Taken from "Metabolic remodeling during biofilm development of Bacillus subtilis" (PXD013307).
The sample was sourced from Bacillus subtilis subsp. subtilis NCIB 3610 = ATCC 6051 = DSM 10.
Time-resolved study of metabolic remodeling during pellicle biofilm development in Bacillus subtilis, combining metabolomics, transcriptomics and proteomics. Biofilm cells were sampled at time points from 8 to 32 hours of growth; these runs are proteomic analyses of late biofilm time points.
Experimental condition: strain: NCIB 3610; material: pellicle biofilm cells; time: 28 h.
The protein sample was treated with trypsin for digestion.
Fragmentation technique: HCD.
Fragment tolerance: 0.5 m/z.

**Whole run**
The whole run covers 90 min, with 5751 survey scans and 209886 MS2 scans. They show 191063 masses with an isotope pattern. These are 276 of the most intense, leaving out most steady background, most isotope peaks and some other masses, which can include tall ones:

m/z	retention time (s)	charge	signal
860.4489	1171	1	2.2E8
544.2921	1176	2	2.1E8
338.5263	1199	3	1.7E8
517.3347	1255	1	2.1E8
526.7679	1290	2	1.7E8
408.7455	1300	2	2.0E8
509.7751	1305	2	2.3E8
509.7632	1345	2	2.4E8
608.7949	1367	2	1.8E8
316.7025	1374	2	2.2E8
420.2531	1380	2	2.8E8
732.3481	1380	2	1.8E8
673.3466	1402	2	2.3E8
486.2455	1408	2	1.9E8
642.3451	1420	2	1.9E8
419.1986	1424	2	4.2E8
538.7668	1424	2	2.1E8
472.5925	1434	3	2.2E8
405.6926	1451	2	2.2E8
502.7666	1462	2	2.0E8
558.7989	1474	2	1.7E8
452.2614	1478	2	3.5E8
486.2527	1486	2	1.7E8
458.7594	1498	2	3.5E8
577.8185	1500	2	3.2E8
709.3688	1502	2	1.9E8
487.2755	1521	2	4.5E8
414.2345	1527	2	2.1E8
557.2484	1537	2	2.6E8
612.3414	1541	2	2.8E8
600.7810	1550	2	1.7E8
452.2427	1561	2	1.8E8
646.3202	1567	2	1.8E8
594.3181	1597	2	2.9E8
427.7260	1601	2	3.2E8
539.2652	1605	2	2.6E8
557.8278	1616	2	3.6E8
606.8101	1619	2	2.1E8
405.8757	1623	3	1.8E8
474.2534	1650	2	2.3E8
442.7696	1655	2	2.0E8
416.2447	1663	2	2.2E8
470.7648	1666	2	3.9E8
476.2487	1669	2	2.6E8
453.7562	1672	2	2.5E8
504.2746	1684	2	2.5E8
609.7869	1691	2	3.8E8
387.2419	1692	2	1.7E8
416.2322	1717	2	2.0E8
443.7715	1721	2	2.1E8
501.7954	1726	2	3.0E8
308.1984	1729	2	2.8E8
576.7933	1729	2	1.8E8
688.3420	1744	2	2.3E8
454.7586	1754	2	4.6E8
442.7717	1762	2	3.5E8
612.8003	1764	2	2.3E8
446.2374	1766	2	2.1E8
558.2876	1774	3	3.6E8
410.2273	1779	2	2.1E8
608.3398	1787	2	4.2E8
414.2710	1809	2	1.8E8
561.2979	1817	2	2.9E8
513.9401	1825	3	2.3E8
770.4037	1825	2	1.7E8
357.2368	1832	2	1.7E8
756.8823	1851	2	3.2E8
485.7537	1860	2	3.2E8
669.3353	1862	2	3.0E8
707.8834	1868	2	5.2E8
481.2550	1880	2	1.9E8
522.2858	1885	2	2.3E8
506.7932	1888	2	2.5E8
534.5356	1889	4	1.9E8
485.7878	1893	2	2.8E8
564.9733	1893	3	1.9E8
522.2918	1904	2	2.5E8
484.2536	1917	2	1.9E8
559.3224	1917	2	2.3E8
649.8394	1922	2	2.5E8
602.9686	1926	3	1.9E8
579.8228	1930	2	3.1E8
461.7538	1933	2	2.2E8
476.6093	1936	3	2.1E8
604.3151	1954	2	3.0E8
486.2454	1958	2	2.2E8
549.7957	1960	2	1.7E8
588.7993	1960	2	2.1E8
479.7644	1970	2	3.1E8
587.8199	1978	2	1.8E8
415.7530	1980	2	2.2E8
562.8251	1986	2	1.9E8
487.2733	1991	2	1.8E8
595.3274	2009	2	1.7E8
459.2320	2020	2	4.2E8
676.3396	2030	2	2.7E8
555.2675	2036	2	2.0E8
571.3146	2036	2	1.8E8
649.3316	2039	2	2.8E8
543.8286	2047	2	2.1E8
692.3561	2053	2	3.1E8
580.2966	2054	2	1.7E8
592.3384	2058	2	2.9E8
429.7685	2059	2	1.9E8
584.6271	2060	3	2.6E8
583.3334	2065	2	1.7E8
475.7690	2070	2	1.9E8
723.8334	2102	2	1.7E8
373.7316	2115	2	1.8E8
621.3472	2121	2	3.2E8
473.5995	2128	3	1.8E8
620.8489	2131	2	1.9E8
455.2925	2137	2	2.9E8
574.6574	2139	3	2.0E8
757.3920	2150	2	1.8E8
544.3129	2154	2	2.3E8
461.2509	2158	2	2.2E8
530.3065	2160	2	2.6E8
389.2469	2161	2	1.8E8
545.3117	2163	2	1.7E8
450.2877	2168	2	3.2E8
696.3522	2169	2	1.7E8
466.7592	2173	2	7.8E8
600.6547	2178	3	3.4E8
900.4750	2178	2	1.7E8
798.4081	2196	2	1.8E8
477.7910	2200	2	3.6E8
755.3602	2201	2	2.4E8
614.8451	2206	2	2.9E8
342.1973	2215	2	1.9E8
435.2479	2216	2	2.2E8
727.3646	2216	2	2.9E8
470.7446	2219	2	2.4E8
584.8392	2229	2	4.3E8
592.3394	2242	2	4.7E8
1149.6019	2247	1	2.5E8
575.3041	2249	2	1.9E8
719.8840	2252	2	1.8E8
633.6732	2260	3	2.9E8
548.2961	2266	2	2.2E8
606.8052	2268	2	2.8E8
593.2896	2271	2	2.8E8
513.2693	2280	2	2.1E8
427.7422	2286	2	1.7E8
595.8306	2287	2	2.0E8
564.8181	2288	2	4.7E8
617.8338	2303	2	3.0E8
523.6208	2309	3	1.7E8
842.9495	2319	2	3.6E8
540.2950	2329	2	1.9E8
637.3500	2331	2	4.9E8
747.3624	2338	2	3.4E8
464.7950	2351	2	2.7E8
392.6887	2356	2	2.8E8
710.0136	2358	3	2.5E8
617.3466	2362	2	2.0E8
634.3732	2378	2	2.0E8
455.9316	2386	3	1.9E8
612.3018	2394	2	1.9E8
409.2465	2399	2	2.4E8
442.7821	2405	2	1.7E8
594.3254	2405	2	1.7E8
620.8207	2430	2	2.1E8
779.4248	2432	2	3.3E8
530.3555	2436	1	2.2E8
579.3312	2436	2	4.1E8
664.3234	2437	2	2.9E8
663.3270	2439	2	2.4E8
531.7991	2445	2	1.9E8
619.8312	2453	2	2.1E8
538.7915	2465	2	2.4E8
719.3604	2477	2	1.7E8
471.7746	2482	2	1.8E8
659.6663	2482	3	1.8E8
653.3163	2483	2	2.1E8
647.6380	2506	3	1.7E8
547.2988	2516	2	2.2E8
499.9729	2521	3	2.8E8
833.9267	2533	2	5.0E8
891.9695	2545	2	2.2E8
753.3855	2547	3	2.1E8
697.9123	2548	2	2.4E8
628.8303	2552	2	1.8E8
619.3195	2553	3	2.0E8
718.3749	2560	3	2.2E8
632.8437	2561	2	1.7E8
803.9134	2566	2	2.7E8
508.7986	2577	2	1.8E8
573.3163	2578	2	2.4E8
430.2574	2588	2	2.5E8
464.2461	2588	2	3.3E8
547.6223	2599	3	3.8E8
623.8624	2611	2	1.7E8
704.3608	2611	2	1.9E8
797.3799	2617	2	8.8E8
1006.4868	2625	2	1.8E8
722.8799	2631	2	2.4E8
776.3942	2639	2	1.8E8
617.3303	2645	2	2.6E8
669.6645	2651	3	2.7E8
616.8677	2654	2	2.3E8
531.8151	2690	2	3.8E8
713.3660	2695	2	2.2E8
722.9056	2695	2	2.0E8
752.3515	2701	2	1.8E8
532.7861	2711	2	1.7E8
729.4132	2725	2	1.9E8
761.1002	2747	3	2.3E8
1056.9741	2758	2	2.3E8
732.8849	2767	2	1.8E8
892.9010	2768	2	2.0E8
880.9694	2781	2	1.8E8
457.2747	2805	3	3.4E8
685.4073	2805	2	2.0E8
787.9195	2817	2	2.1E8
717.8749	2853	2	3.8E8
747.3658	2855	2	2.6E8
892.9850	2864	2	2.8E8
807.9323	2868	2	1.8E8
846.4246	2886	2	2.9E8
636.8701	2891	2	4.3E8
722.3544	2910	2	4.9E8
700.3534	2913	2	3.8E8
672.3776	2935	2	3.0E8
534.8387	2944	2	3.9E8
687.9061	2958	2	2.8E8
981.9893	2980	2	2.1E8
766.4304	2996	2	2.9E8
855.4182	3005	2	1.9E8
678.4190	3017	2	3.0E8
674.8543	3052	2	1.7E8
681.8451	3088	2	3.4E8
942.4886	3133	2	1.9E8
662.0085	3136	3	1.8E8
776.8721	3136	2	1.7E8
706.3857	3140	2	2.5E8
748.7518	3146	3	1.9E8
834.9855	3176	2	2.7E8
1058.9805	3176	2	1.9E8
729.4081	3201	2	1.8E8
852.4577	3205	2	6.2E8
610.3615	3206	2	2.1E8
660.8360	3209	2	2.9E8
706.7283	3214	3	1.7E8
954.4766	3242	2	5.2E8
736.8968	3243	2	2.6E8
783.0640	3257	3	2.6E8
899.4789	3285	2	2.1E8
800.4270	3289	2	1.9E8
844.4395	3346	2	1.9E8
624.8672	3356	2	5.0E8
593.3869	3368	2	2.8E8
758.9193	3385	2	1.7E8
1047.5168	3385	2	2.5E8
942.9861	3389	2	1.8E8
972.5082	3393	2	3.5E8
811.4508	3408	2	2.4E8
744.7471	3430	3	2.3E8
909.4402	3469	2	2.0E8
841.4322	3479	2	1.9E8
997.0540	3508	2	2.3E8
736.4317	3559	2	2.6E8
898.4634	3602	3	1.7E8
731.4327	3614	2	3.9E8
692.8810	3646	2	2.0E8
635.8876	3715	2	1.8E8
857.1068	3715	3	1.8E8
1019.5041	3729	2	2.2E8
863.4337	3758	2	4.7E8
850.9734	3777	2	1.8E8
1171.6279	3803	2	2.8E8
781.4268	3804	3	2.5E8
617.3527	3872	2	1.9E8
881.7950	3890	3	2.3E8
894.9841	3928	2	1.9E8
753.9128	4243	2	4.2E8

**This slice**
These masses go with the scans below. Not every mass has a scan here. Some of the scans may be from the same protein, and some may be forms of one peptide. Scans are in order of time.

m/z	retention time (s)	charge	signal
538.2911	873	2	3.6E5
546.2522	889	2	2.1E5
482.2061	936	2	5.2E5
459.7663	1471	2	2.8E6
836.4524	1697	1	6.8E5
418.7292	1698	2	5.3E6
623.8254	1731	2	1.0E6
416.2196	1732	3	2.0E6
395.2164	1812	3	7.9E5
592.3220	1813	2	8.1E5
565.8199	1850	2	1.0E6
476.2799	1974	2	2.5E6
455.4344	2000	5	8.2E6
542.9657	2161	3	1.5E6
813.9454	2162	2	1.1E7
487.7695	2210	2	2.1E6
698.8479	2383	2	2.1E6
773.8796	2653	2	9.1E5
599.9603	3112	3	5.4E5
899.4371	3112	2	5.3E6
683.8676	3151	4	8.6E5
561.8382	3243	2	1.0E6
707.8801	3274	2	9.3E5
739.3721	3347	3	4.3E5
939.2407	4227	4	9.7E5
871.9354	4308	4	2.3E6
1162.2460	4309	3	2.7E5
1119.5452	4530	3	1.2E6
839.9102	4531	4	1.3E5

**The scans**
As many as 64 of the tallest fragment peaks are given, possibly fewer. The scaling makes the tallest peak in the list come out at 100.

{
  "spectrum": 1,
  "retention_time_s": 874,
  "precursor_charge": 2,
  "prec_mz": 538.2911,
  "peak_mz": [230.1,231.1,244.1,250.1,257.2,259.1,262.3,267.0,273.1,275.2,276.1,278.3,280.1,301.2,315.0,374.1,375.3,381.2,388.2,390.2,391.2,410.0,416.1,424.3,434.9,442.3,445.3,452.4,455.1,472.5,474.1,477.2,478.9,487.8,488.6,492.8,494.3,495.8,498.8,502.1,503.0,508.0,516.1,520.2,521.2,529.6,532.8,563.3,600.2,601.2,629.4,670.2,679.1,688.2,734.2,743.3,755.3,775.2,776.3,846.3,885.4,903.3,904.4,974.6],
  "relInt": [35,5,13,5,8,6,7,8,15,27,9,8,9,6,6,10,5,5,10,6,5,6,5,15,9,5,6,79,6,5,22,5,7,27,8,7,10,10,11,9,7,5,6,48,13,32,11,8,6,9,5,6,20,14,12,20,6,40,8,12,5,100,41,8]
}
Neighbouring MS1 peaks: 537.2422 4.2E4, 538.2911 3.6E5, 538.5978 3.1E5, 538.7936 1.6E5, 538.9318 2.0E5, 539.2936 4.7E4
Assignment: TAGASNEAVKK, secure
From: UDP-N-acetylmuramoylalanine--D-glutamate ligase (murD, Q03522)
Labelled peaks: b(3) = 230.1 | y(2) = 275.2 | y(3) = 374.1 | y(7)++ or b(5) = 388.2 | y(4) = 445.3 | y(9)++ = 452.4 | a(6) = 474.1 | y(10)++ = 487.8 | b(6) = 502.1 | p-H2O++ = 529.6 | y(6)-H2O = 670.2 | y(6) = 688.2 | y(7) = 775.2 | y(7) isotope = 776.3 | y(8) = 846.3 | y(9)-H2O = 885.4 | y(9) = 903.3 | y(9) isotope = 904.4

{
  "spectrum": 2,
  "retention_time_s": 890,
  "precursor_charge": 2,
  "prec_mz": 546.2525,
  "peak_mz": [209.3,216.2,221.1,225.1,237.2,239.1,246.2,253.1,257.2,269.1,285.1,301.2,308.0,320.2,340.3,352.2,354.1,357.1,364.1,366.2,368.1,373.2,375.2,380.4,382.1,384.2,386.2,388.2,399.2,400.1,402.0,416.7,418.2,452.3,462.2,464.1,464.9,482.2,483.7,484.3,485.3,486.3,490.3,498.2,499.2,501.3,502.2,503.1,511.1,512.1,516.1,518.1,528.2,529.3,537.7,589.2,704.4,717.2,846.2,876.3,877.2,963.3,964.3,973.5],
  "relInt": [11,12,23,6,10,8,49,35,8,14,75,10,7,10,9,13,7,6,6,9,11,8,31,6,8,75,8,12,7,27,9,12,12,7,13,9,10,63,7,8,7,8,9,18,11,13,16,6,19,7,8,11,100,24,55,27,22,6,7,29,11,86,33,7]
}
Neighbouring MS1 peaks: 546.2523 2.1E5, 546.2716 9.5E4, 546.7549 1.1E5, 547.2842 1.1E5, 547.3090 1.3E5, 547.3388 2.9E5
Assignment: KSGDDVDEAR, secure
From: Transcription antiterminator LicT (licT, P39805)
Labelled peaks: b(2) = 216.2 | y(2) = 246.2 | y(3)-H2O = 357.1 | y(3) = 375.2 | b(4) = 388.2 | y(9)++ = 482.2 | y(4) = 490.3 | y(5) = 589.2 | y(6) = 704.4 | b(7) = 717.2 | b(8) = 846.2 | y(8) = 876.3 | y(8) isotope = 877.2 | y(9) = 963.3 | y(9) isotope = 964.3

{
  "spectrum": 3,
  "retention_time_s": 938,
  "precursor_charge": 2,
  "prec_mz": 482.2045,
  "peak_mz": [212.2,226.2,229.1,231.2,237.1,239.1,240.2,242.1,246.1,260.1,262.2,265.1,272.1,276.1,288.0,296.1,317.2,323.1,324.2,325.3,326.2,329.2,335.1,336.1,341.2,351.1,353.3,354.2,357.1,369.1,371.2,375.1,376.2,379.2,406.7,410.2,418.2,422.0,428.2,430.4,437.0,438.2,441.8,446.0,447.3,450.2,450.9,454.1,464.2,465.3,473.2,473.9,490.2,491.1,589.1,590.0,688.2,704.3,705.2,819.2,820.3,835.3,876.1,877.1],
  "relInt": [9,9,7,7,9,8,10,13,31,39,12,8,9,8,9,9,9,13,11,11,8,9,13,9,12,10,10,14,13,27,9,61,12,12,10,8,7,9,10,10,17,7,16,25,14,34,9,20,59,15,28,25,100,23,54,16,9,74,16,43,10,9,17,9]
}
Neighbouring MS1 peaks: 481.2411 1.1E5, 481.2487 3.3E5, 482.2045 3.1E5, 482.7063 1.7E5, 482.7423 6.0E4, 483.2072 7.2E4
Relative to scan 2, the neutral mass is about 128.10 Da lighter. The peaks in common include scan 2's y(2), y(4), y(6) and y(8). Shifted by that mass: scan 2's b(4) to 260.1 (b(3) here).
Assignment: SGDDVDEAR, secure
From: Transcription antiterminator LicT (licT, P39805)
Labelled peaks: y(2)-NH3 = 229.1 | b(3)-H2O = 242.1 | y(2) = 246.1 | b(3) = 260.1 | y(3)-H2O or b(4)-H2O = 357.1 | y(3) or b(4) = 375.1 | y(7)++ = 410.2 | y(4) = 490.2 | y(4) isotope = 491.1 | y(5) or b(6) = 589.1 | y(6) = 704.3 | y(6) isotope = 705.2 | y(7) = 819.2 | y(7) isotope = 820.3 | y(8) = 876.1 | y(8) isotope = 877.1

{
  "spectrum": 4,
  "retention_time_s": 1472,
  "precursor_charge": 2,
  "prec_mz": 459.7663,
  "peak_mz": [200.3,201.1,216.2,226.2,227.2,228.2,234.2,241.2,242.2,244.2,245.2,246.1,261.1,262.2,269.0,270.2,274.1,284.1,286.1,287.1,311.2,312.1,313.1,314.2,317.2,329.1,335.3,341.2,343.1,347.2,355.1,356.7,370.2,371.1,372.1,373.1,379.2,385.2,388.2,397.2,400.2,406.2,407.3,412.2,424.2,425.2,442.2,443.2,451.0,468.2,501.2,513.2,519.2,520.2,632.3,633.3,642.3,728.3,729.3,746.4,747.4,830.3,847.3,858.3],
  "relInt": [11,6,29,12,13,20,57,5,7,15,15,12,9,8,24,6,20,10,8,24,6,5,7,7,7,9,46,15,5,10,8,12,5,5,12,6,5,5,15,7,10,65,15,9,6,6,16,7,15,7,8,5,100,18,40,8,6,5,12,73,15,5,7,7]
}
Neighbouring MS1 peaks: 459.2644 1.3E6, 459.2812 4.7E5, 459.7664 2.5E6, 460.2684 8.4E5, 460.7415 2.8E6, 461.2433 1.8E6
Assignment: ATNILATSK, secure
From: UDP-N-acetylmuramoylalanine--D-glutamate ligase (murD, Q03522)
Labelled peaks: y(2) = 234.2 | b(3)-H2O = 269.0 | b(3) = 287.1 | y(3)-H2O = 317.2 | y(3) = 335.3 | y(4)-H2O = 388.2 | b(4) = 400.2 | y(4) = 406.2 | y(4) isotope = 407.3 | y(8)++ = 424.2 | p-H2O++ = 451.0 | b(5) = 513.2 | y(5) = 519.2 | y(5) isotope = 520.2 | y(6) = 632.3 | y(6) isotope = 633.3 | y(7) = 746.4 | y(7) isotope = 747.4

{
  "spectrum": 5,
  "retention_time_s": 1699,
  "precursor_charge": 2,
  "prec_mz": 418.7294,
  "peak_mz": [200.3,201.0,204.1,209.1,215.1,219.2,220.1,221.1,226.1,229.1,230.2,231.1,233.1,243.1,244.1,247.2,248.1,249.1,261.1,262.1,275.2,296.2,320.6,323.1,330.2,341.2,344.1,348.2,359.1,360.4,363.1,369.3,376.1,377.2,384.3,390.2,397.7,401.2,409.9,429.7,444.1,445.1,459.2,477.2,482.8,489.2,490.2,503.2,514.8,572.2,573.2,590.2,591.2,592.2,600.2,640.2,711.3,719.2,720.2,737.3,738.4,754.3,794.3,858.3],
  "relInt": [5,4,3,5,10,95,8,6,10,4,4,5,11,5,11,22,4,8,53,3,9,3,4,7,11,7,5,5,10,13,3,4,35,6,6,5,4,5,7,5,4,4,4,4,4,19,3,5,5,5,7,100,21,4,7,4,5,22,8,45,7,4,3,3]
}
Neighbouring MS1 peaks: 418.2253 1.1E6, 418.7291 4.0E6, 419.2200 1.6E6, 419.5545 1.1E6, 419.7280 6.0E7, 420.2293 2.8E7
Assignment: VFTLDNK, secure
From: Transcription antiterminator LicT (licT, P39805)
Labelled peaks: a(2) = 219.2 | b(2)-H2O = 229.1 | y(2)-H2O = 243.1 | y(2)-NH3 = 244.1 | b(2) = 247.2 | y(2) = 261.1 | b(3)-H2O = 330.2 | b(3) = 348.2 | y(3)-NH3 = 359.1 | y(6)-H2O++ = 360.4 | y(3) = 376.1 | y(3) isotope = 377.2 | y(4) = 489.2 | y(4) isotope = 490.2 | y(5) = 590.2 | y(5) isotope = 591.2 | y(6)-H2O = 719.2 | y(6) = 737.3 | y(6) isotope = 738.4

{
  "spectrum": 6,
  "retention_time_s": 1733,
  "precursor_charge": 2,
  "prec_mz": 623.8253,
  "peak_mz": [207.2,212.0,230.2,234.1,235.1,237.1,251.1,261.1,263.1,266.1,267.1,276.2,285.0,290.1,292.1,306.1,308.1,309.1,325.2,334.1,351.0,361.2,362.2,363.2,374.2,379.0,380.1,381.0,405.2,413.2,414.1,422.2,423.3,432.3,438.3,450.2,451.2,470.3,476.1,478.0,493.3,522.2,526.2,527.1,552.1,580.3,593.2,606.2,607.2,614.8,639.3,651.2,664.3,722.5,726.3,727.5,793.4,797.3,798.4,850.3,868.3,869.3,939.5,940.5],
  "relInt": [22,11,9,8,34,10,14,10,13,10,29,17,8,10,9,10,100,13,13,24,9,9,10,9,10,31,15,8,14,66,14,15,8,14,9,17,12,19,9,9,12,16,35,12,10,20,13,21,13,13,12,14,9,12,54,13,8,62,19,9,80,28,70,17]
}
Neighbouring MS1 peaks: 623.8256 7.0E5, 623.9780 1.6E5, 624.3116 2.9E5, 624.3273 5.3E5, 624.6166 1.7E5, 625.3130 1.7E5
Assignment: SGYAAASILHEK, secure
From: UDP-N-acetylmuramoylalanine--D-glutamate ligase (murD, Q03522)
Labelled peaks: y(2) = 276.2 | b(3)-H2O = 290.1 | b(3) = 308.1 | b(4)-H2O = 361.2 | b(4) = 379.0 | y(3) = 413.2 | y(3) isotope = 414.1 | a(5) = 422.2 | b(5) = 450.2 | y(9)++ = 470.3 | y(4) = 526.2 | y(4) isotope = 527.1 | y(11)++ or a(7) = 580.3 | p-H2O++ = 614.8 | y(5) = 639.3 | y(6) = 726.3 | y(6) isotope = 727.5 | y(7) = 797.3 | y(7) isotope = 798.4 | y(8) = 868.3 | y(8) isotope = 869.3 | y(9) = 939.5 | y(9) isotope = 940.5

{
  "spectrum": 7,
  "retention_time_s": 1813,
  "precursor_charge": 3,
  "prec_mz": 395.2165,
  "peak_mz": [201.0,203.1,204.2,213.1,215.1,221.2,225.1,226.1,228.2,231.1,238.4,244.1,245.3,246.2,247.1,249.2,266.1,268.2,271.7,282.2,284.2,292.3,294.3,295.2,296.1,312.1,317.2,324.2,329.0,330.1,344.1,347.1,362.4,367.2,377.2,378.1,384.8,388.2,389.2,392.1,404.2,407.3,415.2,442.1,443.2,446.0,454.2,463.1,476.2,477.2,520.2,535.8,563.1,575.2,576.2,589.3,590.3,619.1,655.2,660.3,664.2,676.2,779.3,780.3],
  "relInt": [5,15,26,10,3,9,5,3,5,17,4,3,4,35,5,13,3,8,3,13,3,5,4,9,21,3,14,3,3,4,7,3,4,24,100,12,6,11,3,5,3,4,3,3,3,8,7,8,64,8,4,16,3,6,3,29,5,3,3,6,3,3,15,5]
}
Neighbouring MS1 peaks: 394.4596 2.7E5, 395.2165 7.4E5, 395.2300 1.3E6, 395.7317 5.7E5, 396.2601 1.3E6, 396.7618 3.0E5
Assignment: LYKDEFAIGK, secure
From: Transcription antiterminator LicT (licT, P39805)
Labelled peaks: b(3)++ = 203.1 | y(2) = 204.2 | a(2) = 249.2 | y(5)++ = 268.2 | y(3) = 317.2 | a(3) = 377.2 | y(4) = 388.2 | y(4) isotope = 389.2 | y(8)++ = 454.2 | b(4) = 520.2 | y(9)++ = 535.8 | y(7) = 779.3 | y(7) isotope = 780.3

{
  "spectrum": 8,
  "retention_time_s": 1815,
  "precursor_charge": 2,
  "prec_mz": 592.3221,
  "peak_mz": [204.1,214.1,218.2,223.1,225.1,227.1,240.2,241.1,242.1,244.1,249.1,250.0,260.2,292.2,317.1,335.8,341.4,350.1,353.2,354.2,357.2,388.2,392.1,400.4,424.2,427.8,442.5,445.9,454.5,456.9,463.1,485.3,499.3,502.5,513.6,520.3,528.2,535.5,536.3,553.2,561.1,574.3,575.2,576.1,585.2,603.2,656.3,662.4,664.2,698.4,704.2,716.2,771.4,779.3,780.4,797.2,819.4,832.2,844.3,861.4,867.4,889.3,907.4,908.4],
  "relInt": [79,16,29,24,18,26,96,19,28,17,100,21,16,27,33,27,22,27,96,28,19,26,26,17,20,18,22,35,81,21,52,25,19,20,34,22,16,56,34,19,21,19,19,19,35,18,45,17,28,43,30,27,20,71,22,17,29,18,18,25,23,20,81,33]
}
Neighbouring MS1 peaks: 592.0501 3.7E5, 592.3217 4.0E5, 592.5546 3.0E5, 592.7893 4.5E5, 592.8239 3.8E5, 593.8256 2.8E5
The same neutral mass as scan 7, in a different charge state and at about the same time. Shared peaks include that scan's b(4), y(2), y(3), y(7) and y(8)++.
Assignment: LYKDEFAIGK, secure
From: Transcription antiterminator LicT (licT, P39805)
Labelled peaks: y(2) = 204.1 | a(2) = 249.1 | y(3) = 317.1 | y(4) or b(3)-NH3 = 388.2 | y(8)++ = 454.5 | b(4) = 520.3 | y(6) = 664.2 | y(7) = 779.3 | y(7) isotope = 780.4 | b(7) = 867.4 | y(8) = 907.4 | y(8) isotope = 908.4

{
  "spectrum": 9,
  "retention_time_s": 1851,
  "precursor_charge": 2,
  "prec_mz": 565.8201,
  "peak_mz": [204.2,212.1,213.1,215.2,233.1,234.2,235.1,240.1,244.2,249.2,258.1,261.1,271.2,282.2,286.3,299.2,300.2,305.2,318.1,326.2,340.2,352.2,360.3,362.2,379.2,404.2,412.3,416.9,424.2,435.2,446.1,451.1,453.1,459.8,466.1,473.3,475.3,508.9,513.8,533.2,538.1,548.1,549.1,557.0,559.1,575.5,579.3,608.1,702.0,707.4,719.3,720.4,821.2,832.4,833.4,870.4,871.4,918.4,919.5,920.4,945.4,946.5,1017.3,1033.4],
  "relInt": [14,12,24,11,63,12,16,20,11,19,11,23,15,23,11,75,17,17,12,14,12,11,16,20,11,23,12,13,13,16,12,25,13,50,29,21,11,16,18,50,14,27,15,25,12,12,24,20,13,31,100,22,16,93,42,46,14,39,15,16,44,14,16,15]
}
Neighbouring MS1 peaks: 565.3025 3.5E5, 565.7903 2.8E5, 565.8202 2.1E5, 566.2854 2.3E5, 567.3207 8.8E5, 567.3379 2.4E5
Assignment: NALLWETKR, probable
From: Transcription antiterminator LicT (licT, P39805)
Labelled peaks: a(3) = 271.2 | b(3) = 299.2 | y(5)++ = 360.3 | y(3) = 404.2 | b(4) = 412.3 | y(7)++ = 473.3 | y(8)++ = 508.9 | y(4) = 533.2 | p-H2O++ = 557.0 | y(5) = 719.3 | y(5) isotope = 720.4 | y(6) = 832.4 | y(6) isotope = 833.4 | y(7) = 945.4 | y(7) isotope = 946.5

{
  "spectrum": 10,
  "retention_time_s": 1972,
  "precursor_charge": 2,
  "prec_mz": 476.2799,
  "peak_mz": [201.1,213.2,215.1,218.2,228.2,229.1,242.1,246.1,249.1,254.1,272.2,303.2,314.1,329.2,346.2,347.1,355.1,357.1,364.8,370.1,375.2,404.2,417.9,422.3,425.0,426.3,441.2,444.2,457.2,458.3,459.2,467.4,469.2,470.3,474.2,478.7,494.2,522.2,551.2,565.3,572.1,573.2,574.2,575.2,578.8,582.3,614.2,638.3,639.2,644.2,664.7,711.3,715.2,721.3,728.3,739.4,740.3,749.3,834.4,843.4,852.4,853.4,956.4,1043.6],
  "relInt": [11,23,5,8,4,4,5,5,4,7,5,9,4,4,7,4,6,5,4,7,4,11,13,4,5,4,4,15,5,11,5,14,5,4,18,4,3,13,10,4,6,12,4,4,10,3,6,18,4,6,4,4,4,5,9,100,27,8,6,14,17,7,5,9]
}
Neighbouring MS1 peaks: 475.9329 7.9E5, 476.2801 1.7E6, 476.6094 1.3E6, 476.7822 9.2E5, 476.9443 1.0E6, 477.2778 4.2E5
Assignment: VLTSFTGVK, secure
From: UDP-N-acetylmuramoylalanine--D-glutamate ligase (murD, Q03522)
Labelled peaks: b(2) = 213.2 | y(2)-H2O = 228.2 | y(2) = 246.1 | y(3) = 303.2 | b(3) = 314.1 | y(7)++ = 370.1 | y(4) = 404.2 | y(8)-H2O++ = 417.9 | p-H2O++ = 467.4 | y(5) = 551.2 | y(6) = 638.3 | y(6) isotope = 639.2 | y(7)-H2O = 721.3 | y(7) = 739.4 | y(7) isotope = 740.3 | y(8)-H2O = 834.4 | y(8) = 852.4 | y(8) isotope = 853.4

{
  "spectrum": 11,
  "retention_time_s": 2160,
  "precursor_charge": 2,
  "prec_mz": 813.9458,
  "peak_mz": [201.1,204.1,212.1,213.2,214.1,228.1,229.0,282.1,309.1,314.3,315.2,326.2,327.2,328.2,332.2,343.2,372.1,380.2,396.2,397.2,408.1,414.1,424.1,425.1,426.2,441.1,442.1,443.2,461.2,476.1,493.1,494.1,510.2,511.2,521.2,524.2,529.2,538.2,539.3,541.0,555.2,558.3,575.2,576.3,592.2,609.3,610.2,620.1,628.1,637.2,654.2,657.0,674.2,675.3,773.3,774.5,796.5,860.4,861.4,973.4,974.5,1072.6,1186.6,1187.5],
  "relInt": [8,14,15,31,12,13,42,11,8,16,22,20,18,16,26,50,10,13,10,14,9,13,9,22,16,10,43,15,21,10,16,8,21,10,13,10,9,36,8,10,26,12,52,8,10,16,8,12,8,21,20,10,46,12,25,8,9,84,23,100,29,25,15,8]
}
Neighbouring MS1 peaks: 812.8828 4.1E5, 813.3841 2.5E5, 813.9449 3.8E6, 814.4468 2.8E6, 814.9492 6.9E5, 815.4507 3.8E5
Assignment: VINNNVISVVNEQGK, secure
From: Transcription antiterminator LicT (licT, P39805)
Labelled peaks: y(2) = 204.1 | b(2) = 213.2 | b(3)-H2O = 309.1 | y(3)-NH3 = 315.2 | y(3) = 332.2 | b(4)-NH3 = 424.1 | b(4) = 441.1 | y(4) = 461.2 | b(5)-NH3 = 538.2 | b(5)-NH3 isotope = 539.3 | b(5) = 555.2 | y(5) = 575.2 | y(5) isotope = 576.3 | b(6)-NH3 = 637.2 | b(6) = 654.2 | y(6) = 674.2 | y(6) isotope = 675.3 | y(7) = 773.3 | y(7) isotope = 774.5 | y(8) = 860.4 | y(8) isotope = 861.4 | y(9) = 973.4 | y(9) isotope = 974.5 | y(10) = 1072.6 | y(11) = 1186.6 | y(11) isotope = 1187.5

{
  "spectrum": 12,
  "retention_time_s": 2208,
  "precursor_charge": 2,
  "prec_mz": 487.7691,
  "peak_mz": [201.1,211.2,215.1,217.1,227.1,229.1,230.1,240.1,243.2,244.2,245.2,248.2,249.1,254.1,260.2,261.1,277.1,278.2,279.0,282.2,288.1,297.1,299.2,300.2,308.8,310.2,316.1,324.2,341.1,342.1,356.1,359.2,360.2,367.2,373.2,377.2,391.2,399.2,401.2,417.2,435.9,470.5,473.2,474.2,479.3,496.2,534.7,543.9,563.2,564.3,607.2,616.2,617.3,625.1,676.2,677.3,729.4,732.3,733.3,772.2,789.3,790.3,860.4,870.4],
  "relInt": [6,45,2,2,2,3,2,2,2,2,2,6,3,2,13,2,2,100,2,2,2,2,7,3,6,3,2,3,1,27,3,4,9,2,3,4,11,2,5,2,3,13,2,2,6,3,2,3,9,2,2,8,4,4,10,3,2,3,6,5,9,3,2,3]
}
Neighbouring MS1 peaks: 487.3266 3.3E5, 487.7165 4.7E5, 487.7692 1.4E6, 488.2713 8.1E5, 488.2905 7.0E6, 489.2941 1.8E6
Against scan 9, this peptide measures about 156.10 Da lighter. Recurring here: scan 9's b(3). Shifted by that mass: that scan's y(3) to 248.2 (y(2) here), y(4) to 377.2 (y(3) here), y(5) to 563.2 (y(4) here), y(6) to 676.2 (y(5) here), y(7) to 789.3 (y(6) here).
Assignment: NALLWETK, probable
From: Transcription antiterminator LicT (licT, P39805)
Labelled peaks: y(2) = 248.2 | b(3) = 299.2 | y(3)-H2O = 359.2 | y(3)-NH3 = 360.2 | y(3) = 377.2 | y(4) = 563.2 | y(4) isotope = 564.3 | y(5) = 676.2 | y(5) isotope = 677.3 | y(6) = 789.3 | y(6) isotope = 790.3

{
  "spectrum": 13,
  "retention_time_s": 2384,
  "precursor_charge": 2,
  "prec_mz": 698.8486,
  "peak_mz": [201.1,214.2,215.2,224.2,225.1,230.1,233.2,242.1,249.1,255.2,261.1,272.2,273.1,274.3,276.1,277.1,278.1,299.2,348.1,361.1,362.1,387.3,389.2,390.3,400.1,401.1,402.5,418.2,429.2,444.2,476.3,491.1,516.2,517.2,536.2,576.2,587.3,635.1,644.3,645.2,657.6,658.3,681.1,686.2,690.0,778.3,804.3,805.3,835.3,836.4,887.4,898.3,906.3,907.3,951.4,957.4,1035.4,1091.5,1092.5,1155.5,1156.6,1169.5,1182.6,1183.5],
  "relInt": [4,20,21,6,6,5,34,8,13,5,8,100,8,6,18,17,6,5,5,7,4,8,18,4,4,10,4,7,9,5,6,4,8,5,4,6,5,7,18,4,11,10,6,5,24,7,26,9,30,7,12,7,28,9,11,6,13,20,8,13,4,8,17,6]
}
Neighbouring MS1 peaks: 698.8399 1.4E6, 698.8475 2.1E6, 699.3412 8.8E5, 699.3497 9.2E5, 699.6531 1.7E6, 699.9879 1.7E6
Assignment: TIFEAGGGFVQDR, secure
From: Deoxyadenosine/deoxycytidine kinase (dck, P37529)
Labelled peaks: b(2) = 215.2 | y(2)-H2O = 272.2 | y(6)++ = 361.1 | y(3)-H2O = 400.1 | y(3)-NH3 = 401.1 | y(3) = 418.2 | b(4) = 491.1 | b(7)-H2O = 658.3 | p-H2O++ = 690.0 | y(7) = 778.3 | y(8) = 835.3 | y(8) isotope = 836.4 | y(9) = 906.3 | y(9) isotope = 907.3 | y(10) = 1035.4 | y(11) = 1182.6 | y(11) isotope = 1183.5

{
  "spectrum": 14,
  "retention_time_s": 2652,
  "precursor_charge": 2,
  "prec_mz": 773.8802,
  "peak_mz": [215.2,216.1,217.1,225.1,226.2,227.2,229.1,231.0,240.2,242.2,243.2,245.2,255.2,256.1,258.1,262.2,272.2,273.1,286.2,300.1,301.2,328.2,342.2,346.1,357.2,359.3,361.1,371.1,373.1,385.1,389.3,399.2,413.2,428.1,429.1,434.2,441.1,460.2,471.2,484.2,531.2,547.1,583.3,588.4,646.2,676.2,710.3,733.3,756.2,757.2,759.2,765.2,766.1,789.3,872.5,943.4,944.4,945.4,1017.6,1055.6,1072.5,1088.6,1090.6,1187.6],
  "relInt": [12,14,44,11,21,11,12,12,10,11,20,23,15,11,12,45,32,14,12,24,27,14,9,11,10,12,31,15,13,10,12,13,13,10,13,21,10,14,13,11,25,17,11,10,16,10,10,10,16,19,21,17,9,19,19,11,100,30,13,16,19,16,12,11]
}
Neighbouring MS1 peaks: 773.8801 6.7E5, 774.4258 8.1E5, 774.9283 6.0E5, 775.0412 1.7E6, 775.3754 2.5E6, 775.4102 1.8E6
Assignment: MLTEQPNWLMQR, secure
From: 2-succinylbenzoate--CoA ligase (menE, P23971)
Labelled peaks: a(2) = 217.1 | b(2) = 245.2 | b(3)-H2O = 328.2 | b(3) = 346.1 | y(3) = 434.2 | y(4) = 547.1 | y(5) = 733.3 | y(7) = 944.4 | y(7) isotope = 945.4 | y(8) = 1072.5

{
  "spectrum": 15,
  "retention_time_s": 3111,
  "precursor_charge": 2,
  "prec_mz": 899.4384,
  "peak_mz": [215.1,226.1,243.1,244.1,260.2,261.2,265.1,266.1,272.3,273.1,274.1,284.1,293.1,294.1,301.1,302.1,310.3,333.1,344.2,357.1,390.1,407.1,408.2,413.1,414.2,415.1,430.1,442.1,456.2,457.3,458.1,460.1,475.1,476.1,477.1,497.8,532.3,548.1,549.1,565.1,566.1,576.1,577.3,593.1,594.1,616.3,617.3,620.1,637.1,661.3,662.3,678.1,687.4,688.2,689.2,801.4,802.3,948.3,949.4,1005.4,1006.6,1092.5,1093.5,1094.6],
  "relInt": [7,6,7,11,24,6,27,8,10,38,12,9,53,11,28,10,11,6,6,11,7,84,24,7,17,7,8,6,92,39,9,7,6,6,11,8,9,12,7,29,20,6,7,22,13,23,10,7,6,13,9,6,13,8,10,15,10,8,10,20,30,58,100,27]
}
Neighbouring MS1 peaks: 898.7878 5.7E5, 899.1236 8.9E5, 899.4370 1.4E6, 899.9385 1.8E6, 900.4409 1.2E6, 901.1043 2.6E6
Assignment: YENWISGFNAC(cam)PVLK, secure
From: Deoxyadenosine/deoxycytidine kinase (dck, P37529)
Labelled peaks: y(2)-NH3 = 243.1 | y(2) = 260.2 | a(2) = 265.1 | b(2) = 293.1 | b(3)-NH3 = 390.1 | b(3) = 407.1 | b(3) isotope = 408.2 | y(4) = 456.2 | y(4) isotope = 457.3 | a(4) = 565.1 | b(4)-NH3 = 576.1 | b(4) = 593.1 | y(5) = 616.3 | y(5) isotope = 617.3 | y(6) = 687.4 | b(5)-NH3 = 689.2 | y(7) = 801.4 | y(8) = 948.3 | y(9) = 1005.4 | y(10) = 1092.5 | b(9)-H2O = 1093.5 | b(9)-H2O isotope = 1094.6

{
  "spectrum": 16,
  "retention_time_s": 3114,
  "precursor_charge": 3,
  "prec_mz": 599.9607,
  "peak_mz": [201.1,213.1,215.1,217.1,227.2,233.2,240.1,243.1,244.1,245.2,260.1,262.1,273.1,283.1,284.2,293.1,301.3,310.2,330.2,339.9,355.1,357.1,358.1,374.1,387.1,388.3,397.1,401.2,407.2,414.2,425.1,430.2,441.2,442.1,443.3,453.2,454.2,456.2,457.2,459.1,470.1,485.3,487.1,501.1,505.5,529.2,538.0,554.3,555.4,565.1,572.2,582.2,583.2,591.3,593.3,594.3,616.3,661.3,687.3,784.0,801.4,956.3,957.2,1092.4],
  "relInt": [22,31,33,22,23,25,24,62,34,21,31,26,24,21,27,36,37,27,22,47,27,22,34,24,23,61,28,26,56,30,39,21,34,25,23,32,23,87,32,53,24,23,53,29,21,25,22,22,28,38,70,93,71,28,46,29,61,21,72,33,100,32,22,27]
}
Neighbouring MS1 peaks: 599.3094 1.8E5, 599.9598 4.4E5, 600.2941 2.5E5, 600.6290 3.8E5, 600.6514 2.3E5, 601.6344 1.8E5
Same neutral mass as scan 15, in a different charge state and at about the same time. The peaks in common include that scan's b(3), b(4), y(2), y(4), y(5), y(6), y(7) and y(10).
Assignment: YENWISGFNAC(cam)PVLK, secure
From: Deoxyadenosine/deoxycytidine kinase (dck, P37529)
Labelled peaks: y(2) = 260.1 | b(2) = 293.1 | y(7)++ = 401.2 | b(3) = 407.2 | y(4) = 456.2 | y(4) isotope = 457.2 | b(4) = 593.3 | y(5) = 616.3 | y(6) = 687.3 | y(7) = 801.4 | y(10) = 1092.4

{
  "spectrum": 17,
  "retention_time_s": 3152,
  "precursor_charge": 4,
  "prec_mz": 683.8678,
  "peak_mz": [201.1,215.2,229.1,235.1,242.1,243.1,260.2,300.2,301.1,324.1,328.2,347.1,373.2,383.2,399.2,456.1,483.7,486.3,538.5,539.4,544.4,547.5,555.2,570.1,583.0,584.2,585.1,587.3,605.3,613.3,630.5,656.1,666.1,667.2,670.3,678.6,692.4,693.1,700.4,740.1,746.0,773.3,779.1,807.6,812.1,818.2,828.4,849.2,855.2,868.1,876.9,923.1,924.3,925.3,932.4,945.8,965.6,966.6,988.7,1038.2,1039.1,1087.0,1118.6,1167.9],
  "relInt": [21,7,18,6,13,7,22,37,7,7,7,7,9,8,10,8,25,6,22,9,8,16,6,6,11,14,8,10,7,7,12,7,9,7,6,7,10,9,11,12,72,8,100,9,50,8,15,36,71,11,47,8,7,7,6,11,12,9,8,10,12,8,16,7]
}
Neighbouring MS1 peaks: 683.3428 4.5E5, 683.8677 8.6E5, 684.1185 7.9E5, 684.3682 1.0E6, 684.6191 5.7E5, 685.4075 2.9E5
Assignment: GIEVVC(cam)GEHPVSLFDQHQITILIK, secure
From: UDP-N-acetylmuramoylalanine--D-glutamate ligase (murD, Q03522)
Labelled peaks: y(2)-H2O = 242.1 | y(2) = 260.2 | b(3) = 300.2 | y(3) = 373.2 | b(4) = 399.2 | y(4) = 486.3 | y(9)++ = 547.5 | y(5) = 587.3 | y(16)+++ = 630.5 | y(18)+++ = 692.4 | y(6) = 700.4 | y(19)+++ = 746.0 | y(21)+++ = 812.1 | y(7) or y(14)++ = 828.4 | y(22)+++ = 855.2 | y(15)++ = 876.9 | y(8) = 965.6 | y(8) isotope = 966.6 | y(18)++ = 1038.2

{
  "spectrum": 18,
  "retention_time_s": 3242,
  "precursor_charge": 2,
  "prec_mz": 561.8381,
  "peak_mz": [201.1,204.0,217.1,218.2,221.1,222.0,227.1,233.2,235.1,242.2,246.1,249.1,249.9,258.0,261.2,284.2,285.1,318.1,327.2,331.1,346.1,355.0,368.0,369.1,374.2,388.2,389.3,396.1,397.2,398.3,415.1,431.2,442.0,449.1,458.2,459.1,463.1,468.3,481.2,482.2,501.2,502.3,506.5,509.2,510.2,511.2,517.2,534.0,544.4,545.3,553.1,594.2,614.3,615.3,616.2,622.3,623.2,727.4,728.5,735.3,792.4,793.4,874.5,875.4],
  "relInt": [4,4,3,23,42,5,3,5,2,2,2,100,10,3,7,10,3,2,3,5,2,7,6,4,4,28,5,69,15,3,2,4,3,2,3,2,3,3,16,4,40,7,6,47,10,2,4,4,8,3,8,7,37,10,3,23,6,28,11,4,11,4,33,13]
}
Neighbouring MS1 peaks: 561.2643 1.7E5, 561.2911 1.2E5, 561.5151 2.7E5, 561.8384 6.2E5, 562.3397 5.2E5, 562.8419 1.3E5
Assignment: (pyro)-QHFLILGLAK, secure
From: UDP-N-acetylmuramoylalanine--D-glutamate ligase (murD, Q03522)
Labelled peaks: y(2)-NH3 = 201.1 | y(2) = 218.2 | a(2) = 221.1 | b(2) = 249.1 | y(3) = 331.1 | y(4) = 388.2 | y(4) isotope = 389.3 | b(3) = 396.1 | b(3) isotope = 397.2 | a(4) = 481.2 | y(5) = 501.2 | y(5) isotope = 502.3 | b(4) = 509.2 | b(4) isotope = 510.2 | a(5) = 594.2 | y(6) = 614.3 | y(6) isotope = 615.3 | b(5) = 622.3 | b(5) isotope = 623.2 | y(7) = 727.4 | y(7) isotope = 728.5 | b(6) = 735.3 | b(7) = 792.4 | b(7) isotope = 793.4 | y(8) = 874.5 | y(8) isotope = 875.4

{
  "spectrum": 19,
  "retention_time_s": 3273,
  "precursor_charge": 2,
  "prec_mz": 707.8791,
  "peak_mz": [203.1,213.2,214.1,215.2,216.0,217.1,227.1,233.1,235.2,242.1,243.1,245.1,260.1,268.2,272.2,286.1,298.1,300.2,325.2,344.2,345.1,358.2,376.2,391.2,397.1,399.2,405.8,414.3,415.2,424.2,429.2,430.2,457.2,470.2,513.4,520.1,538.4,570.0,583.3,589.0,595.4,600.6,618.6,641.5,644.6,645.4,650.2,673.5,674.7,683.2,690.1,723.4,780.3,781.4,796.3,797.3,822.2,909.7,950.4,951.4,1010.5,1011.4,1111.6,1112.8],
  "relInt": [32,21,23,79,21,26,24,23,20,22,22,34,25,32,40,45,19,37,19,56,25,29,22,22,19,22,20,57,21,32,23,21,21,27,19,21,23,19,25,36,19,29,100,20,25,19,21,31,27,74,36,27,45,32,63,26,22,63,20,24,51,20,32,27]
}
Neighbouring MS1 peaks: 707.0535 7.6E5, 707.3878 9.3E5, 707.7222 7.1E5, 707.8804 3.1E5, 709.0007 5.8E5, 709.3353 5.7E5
Assignment: TTTTTLIYEMLK, secure
From: UDP-N-acetylmuramoylalanine--D-glutamate ligase (murD, Q03522)
Labelled peaks: b(2) = 203.1 | y(2)-H2O = 242.1 | y(2) = 260.1 | b(3)-H2O = 286.1 | y(3) = 391.2 | y(4) = 520.1 | y(5) = 683.2 | y(6) = 796.3 | y(6) isotope = 797.3 | y(7) = 909.7 | y(8) = 1010.5 | y(8) isotope = 1011.4 | y(9) = 1111.6 | y(9) isotope = 1112.8

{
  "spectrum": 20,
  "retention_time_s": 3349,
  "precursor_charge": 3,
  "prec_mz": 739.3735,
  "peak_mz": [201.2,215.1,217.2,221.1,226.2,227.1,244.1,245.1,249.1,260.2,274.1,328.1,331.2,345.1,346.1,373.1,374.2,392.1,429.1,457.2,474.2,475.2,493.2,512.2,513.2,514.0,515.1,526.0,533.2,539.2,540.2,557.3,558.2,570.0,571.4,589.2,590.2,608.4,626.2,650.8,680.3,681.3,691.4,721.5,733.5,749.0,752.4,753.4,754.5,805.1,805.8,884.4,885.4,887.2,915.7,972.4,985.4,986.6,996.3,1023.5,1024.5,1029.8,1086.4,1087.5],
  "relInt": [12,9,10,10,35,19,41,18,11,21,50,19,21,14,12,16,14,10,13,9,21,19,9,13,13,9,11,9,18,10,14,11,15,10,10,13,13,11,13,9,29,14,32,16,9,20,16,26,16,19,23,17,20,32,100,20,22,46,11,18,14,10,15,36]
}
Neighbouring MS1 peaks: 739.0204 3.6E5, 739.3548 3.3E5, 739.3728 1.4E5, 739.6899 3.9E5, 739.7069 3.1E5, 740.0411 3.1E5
Assignment: TGDLGYLDNEGFLYVLDRR, secure
From: 2-succinylbenzoate--CoA ligase (menE, P23971)
Labelled peaks: b(3) = 274.1 | y(2) = 331.2 | y(9)++ = 570.0 | b(6)-H2O = 589.2 | y(11)++ = 691.4 | p-H2O+++ = 733.5 | y(12)++ = 749.0 | y(14)++ = 887.2 | y(15)++ = 915.7 | y(16)++ = 972.4 | y(17)++ = 1029.8

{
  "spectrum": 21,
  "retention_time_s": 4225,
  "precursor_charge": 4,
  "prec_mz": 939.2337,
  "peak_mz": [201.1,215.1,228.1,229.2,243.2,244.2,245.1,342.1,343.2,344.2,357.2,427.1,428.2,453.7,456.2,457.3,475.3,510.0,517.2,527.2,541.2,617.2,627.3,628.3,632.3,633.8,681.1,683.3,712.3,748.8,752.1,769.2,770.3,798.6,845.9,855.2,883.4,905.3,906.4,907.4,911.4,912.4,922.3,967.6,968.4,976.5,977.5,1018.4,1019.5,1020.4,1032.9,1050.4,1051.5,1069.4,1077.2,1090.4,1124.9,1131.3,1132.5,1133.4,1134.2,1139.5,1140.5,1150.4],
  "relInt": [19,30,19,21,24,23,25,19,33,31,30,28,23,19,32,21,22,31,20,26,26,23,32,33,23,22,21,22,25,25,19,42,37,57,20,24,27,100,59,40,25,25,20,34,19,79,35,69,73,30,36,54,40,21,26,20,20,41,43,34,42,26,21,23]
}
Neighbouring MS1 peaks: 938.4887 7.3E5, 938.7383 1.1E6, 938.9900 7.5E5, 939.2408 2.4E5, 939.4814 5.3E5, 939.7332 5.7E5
Assignment: LRIEDYDLLNDENSIENIVDQIASVIHDNQKK, secure
From: Deoxyadenosine/deoxycytidine kinase (dck, P37529)
Labelled peaks: y(4) = 517.2 | b(5) = 627.3 | y(5) = 632.3 | y(6) = 769.2 | y(21)+++ = 798.6 | b(14)++ = 845.9 | b(7) = 905.3 | b(7) isotope = 906.4 | y(16)++ = 911.4 | y(17)++ = 976.5 | b(8) = 1018.4 | y(18)++ = 1032.9 | y(10) = 1139.5 | y(10) isotope = 1140.5

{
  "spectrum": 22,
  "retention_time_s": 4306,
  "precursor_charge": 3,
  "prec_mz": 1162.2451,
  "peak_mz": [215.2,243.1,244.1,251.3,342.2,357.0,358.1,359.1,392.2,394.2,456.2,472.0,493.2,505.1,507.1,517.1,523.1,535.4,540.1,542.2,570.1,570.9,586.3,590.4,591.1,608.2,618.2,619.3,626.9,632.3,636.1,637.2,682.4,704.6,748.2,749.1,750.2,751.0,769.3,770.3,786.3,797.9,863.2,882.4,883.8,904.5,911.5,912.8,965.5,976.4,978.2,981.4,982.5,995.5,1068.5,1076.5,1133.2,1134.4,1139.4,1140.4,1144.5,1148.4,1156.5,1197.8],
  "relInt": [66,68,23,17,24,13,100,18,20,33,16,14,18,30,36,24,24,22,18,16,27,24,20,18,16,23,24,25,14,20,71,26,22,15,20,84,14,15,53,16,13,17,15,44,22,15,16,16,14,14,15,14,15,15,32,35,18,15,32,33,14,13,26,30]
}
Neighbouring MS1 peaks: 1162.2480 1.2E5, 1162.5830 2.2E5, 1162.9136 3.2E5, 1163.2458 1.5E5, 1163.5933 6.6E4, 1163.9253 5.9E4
Relative to scan 21, the neutral mass is about 269.19 Da lighter. Recurring here: that scan's y(4), y(5), y(6), y(10) and y(16)++. Shifted by that mass: that scan's b(5) to 358.1 (b(3) here), b(7) to 636.1 (b(5) here), b(8) to 749.1 (b(6) here).
Assignment: IEDYDLLNDENSIENIVDQIASVIHDNQKK, secure
From: Deoxyadenosine/deoxycytidine kinase (dck, P37529)
Labelled peaks: a(2) = 215.2 | b(2) = 243.1 | b(3) = 358.1 | b(3) isotope = 359.1 | a(4) = 493.2 | y(4) = 517.1 | y(15)+++ or y(10)++ = 570.1 | y(16)+++ or a(5) = 608.2 | b(5)-H2O = 618.2 | y(11)++ = 626.9 | y(5) = 632.3 | b(5) = 636.1 | b(5) isotope = 637.2 | b(6) = 749.1 | b(6) isotope = 750.2 | y(6) = 769.3 | y(6) isotope = 770.3 | y(14)++ = 797.9 | y(7) = 882.4 | y(16)++ = 911.5 | b(8) = 976.4 | y(8) = 981.4 | b(17)++ = 995.5 | y(9) = 1068.5 | y(19)++ = 1076.5 | y(20)++ = 1133.2 | y(10) = 1139.4 | p-H2O+++ = 1156.5 | y(21)++ = 1197.8

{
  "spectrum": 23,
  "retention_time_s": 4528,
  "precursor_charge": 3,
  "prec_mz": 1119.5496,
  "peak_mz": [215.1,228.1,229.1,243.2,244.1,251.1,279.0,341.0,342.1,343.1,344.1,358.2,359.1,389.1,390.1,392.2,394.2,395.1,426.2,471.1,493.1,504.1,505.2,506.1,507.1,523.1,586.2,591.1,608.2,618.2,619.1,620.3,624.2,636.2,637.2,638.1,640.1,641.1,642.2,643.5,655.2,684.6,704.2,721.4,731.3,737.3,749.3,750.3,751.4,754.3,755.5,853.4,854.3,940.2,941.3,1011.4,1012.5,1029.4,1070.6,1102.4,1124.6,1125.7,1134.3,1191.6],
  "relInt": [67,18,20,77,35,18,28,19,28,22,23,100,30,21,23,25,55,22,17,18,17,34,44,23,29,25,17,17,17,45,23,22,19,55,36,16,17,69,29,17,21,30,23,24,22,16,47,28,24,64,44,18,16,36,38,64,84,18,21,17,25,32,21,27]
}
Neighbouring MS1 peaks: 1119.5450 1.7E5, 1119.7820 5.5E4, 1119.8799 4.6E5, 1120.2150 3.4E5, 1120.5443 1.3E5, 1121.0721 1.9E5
Compared with scan 22, the neutral mass is about 128.09 Da lighter. Shared peaks include scan 22's b(2), b(3), b(5) and b(6). Moved by the same mass: that scan's y(4) to 389.1 (y(3) here), y(5) to 504.1 (y(4) here), y(6) to 641.1 (y(5) here), y(7) to 754.3 (y(6) here), y(8) to 853.4 (y(7) here).
Assignment: IEDYDLLNDENSIENIVDQIASVIHDNQK, secure
From: Deoxyadenosine/deoxycytidine kinase (dck, P37529)
Labelled peaks: a(2) = 215.1 | b(2) = 243.2 | b(3) = 358.2 | b(3) isotope = 359.1 | y(3) = 389.1 | a(4) = 493.1 | y(4) = 504.1 | a(5) or y(16)+++ = 608.2 | b(5)-H2O = 618.2 | b(5)-H2O isotope = 619.1 | y(5)-NH3 = 624.2 | b(5) = 636.2 | y(5) = 641.1 | y(5) isotope = 642.2 | b(6)-H2O = 731.3 | y(6)-NH3 = 737.3 | b(6) = 749.3 | b(6) isotope = 750.3 | y(6) = 754.3 | y(7) = 853.4 | y(8) = 940.2 | y(9) = 1011.4 | y(18)++ = 1012.5 | y(10) = 1124.6

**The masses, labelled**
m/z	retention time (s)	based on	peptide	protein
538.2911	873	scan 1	TAGASNEAVKK	murD
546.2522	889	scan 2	KSGDDVDEAR	licT
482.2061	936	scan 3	SGDDVDEAR	licT
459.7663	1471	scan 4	ATNILATSK	murD
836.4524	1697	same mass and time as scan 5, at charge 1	VFTLDNK	licT
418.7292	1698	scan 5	VFTLDNK	licT
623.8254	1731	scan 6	SGYAAASILHEK	murD
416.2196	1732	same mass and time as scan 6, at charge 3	SGYAAASILHEK	murD
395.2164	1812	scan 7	LYKDEFAIGK	licT
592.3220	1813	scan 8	LYKDEFAIGK	licT
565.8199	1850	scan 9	NALLWETKR	licT
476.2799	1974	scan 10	VLTSFTGVK	murD
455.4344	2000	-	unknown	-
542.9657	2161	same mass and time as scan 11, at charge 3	VINNNVISVVNEQGK	licT
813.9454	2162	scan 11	VINNNVISVVNEQGK	licT
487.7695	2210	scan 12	NALLWETK	licT
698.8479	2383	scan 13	TIFEAGGGFVQDR	dck
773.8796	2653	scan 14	MLTEQPNWLMQR	menE
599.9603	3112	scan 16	YENWISGFNAC(cam)PVLK	dck
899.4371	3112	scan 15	YENWISGFNAC(cam)PVLK	dck
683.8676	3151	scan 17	GIEVVC(cam)GEHPVSLFDQHQITILIK	murD
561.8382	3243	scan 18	(pyro)-QHFLILGLAK	murD
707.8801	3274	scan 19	TTTTTLIYEMLK	murD
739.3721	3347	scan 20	TGDLGYLDNEGFLYVLDRR	menE
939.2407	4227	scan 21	LRIEDYDLLNDENSIENIVDQIASVIHDNQKK	dck
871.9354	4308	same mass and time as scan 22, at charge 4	IEDYDLLNDENSIENIVDQIASVIHDNQKK	dck
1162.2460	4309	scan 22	IEDYDLLNDENSIENIVDQIASVIHDNQKK	dck
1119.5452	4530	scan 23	IEDYDLLNDENSIENIVDQIASVIHDNQK	dck
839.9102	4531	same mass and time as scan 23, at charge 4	IEDYDLLNDENSIENIVDQIASVIHDNQK	dck

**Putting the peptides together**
- Scans 1, 4, 6, 10, 17, 18 and 19: 7 peptides of UDP-N-acetylmuramoylalanine--D-glutamate ligase (murD, Q03522). These scans cover residues 10-31, 56-79, 125-136, 294-313 and 333-341 of its 451 residues.
- Scans 2, 3, 5, 7, 8, 9, 11 and 12: 7 peptides of Transcription antiterminator LicT (licT, P39805). These scans cover residues 6-20, 34-43, 47-53 and 116-134 of its 277 residues.
- Scans 13, 15, 16, 21, 22 and 23: 5 peptides of Deoxyadenosine/deoxycytidine kinase (dck, P37529). These scans cover residues 76-88 and 171-217 of its 217 residues.
- Scans 14 and 20: 2 peptides of 2-succinylbenzoate--CoA ligase (menE, P23971). These scans cover residues 1-12 and 365-383 of its 486 residues.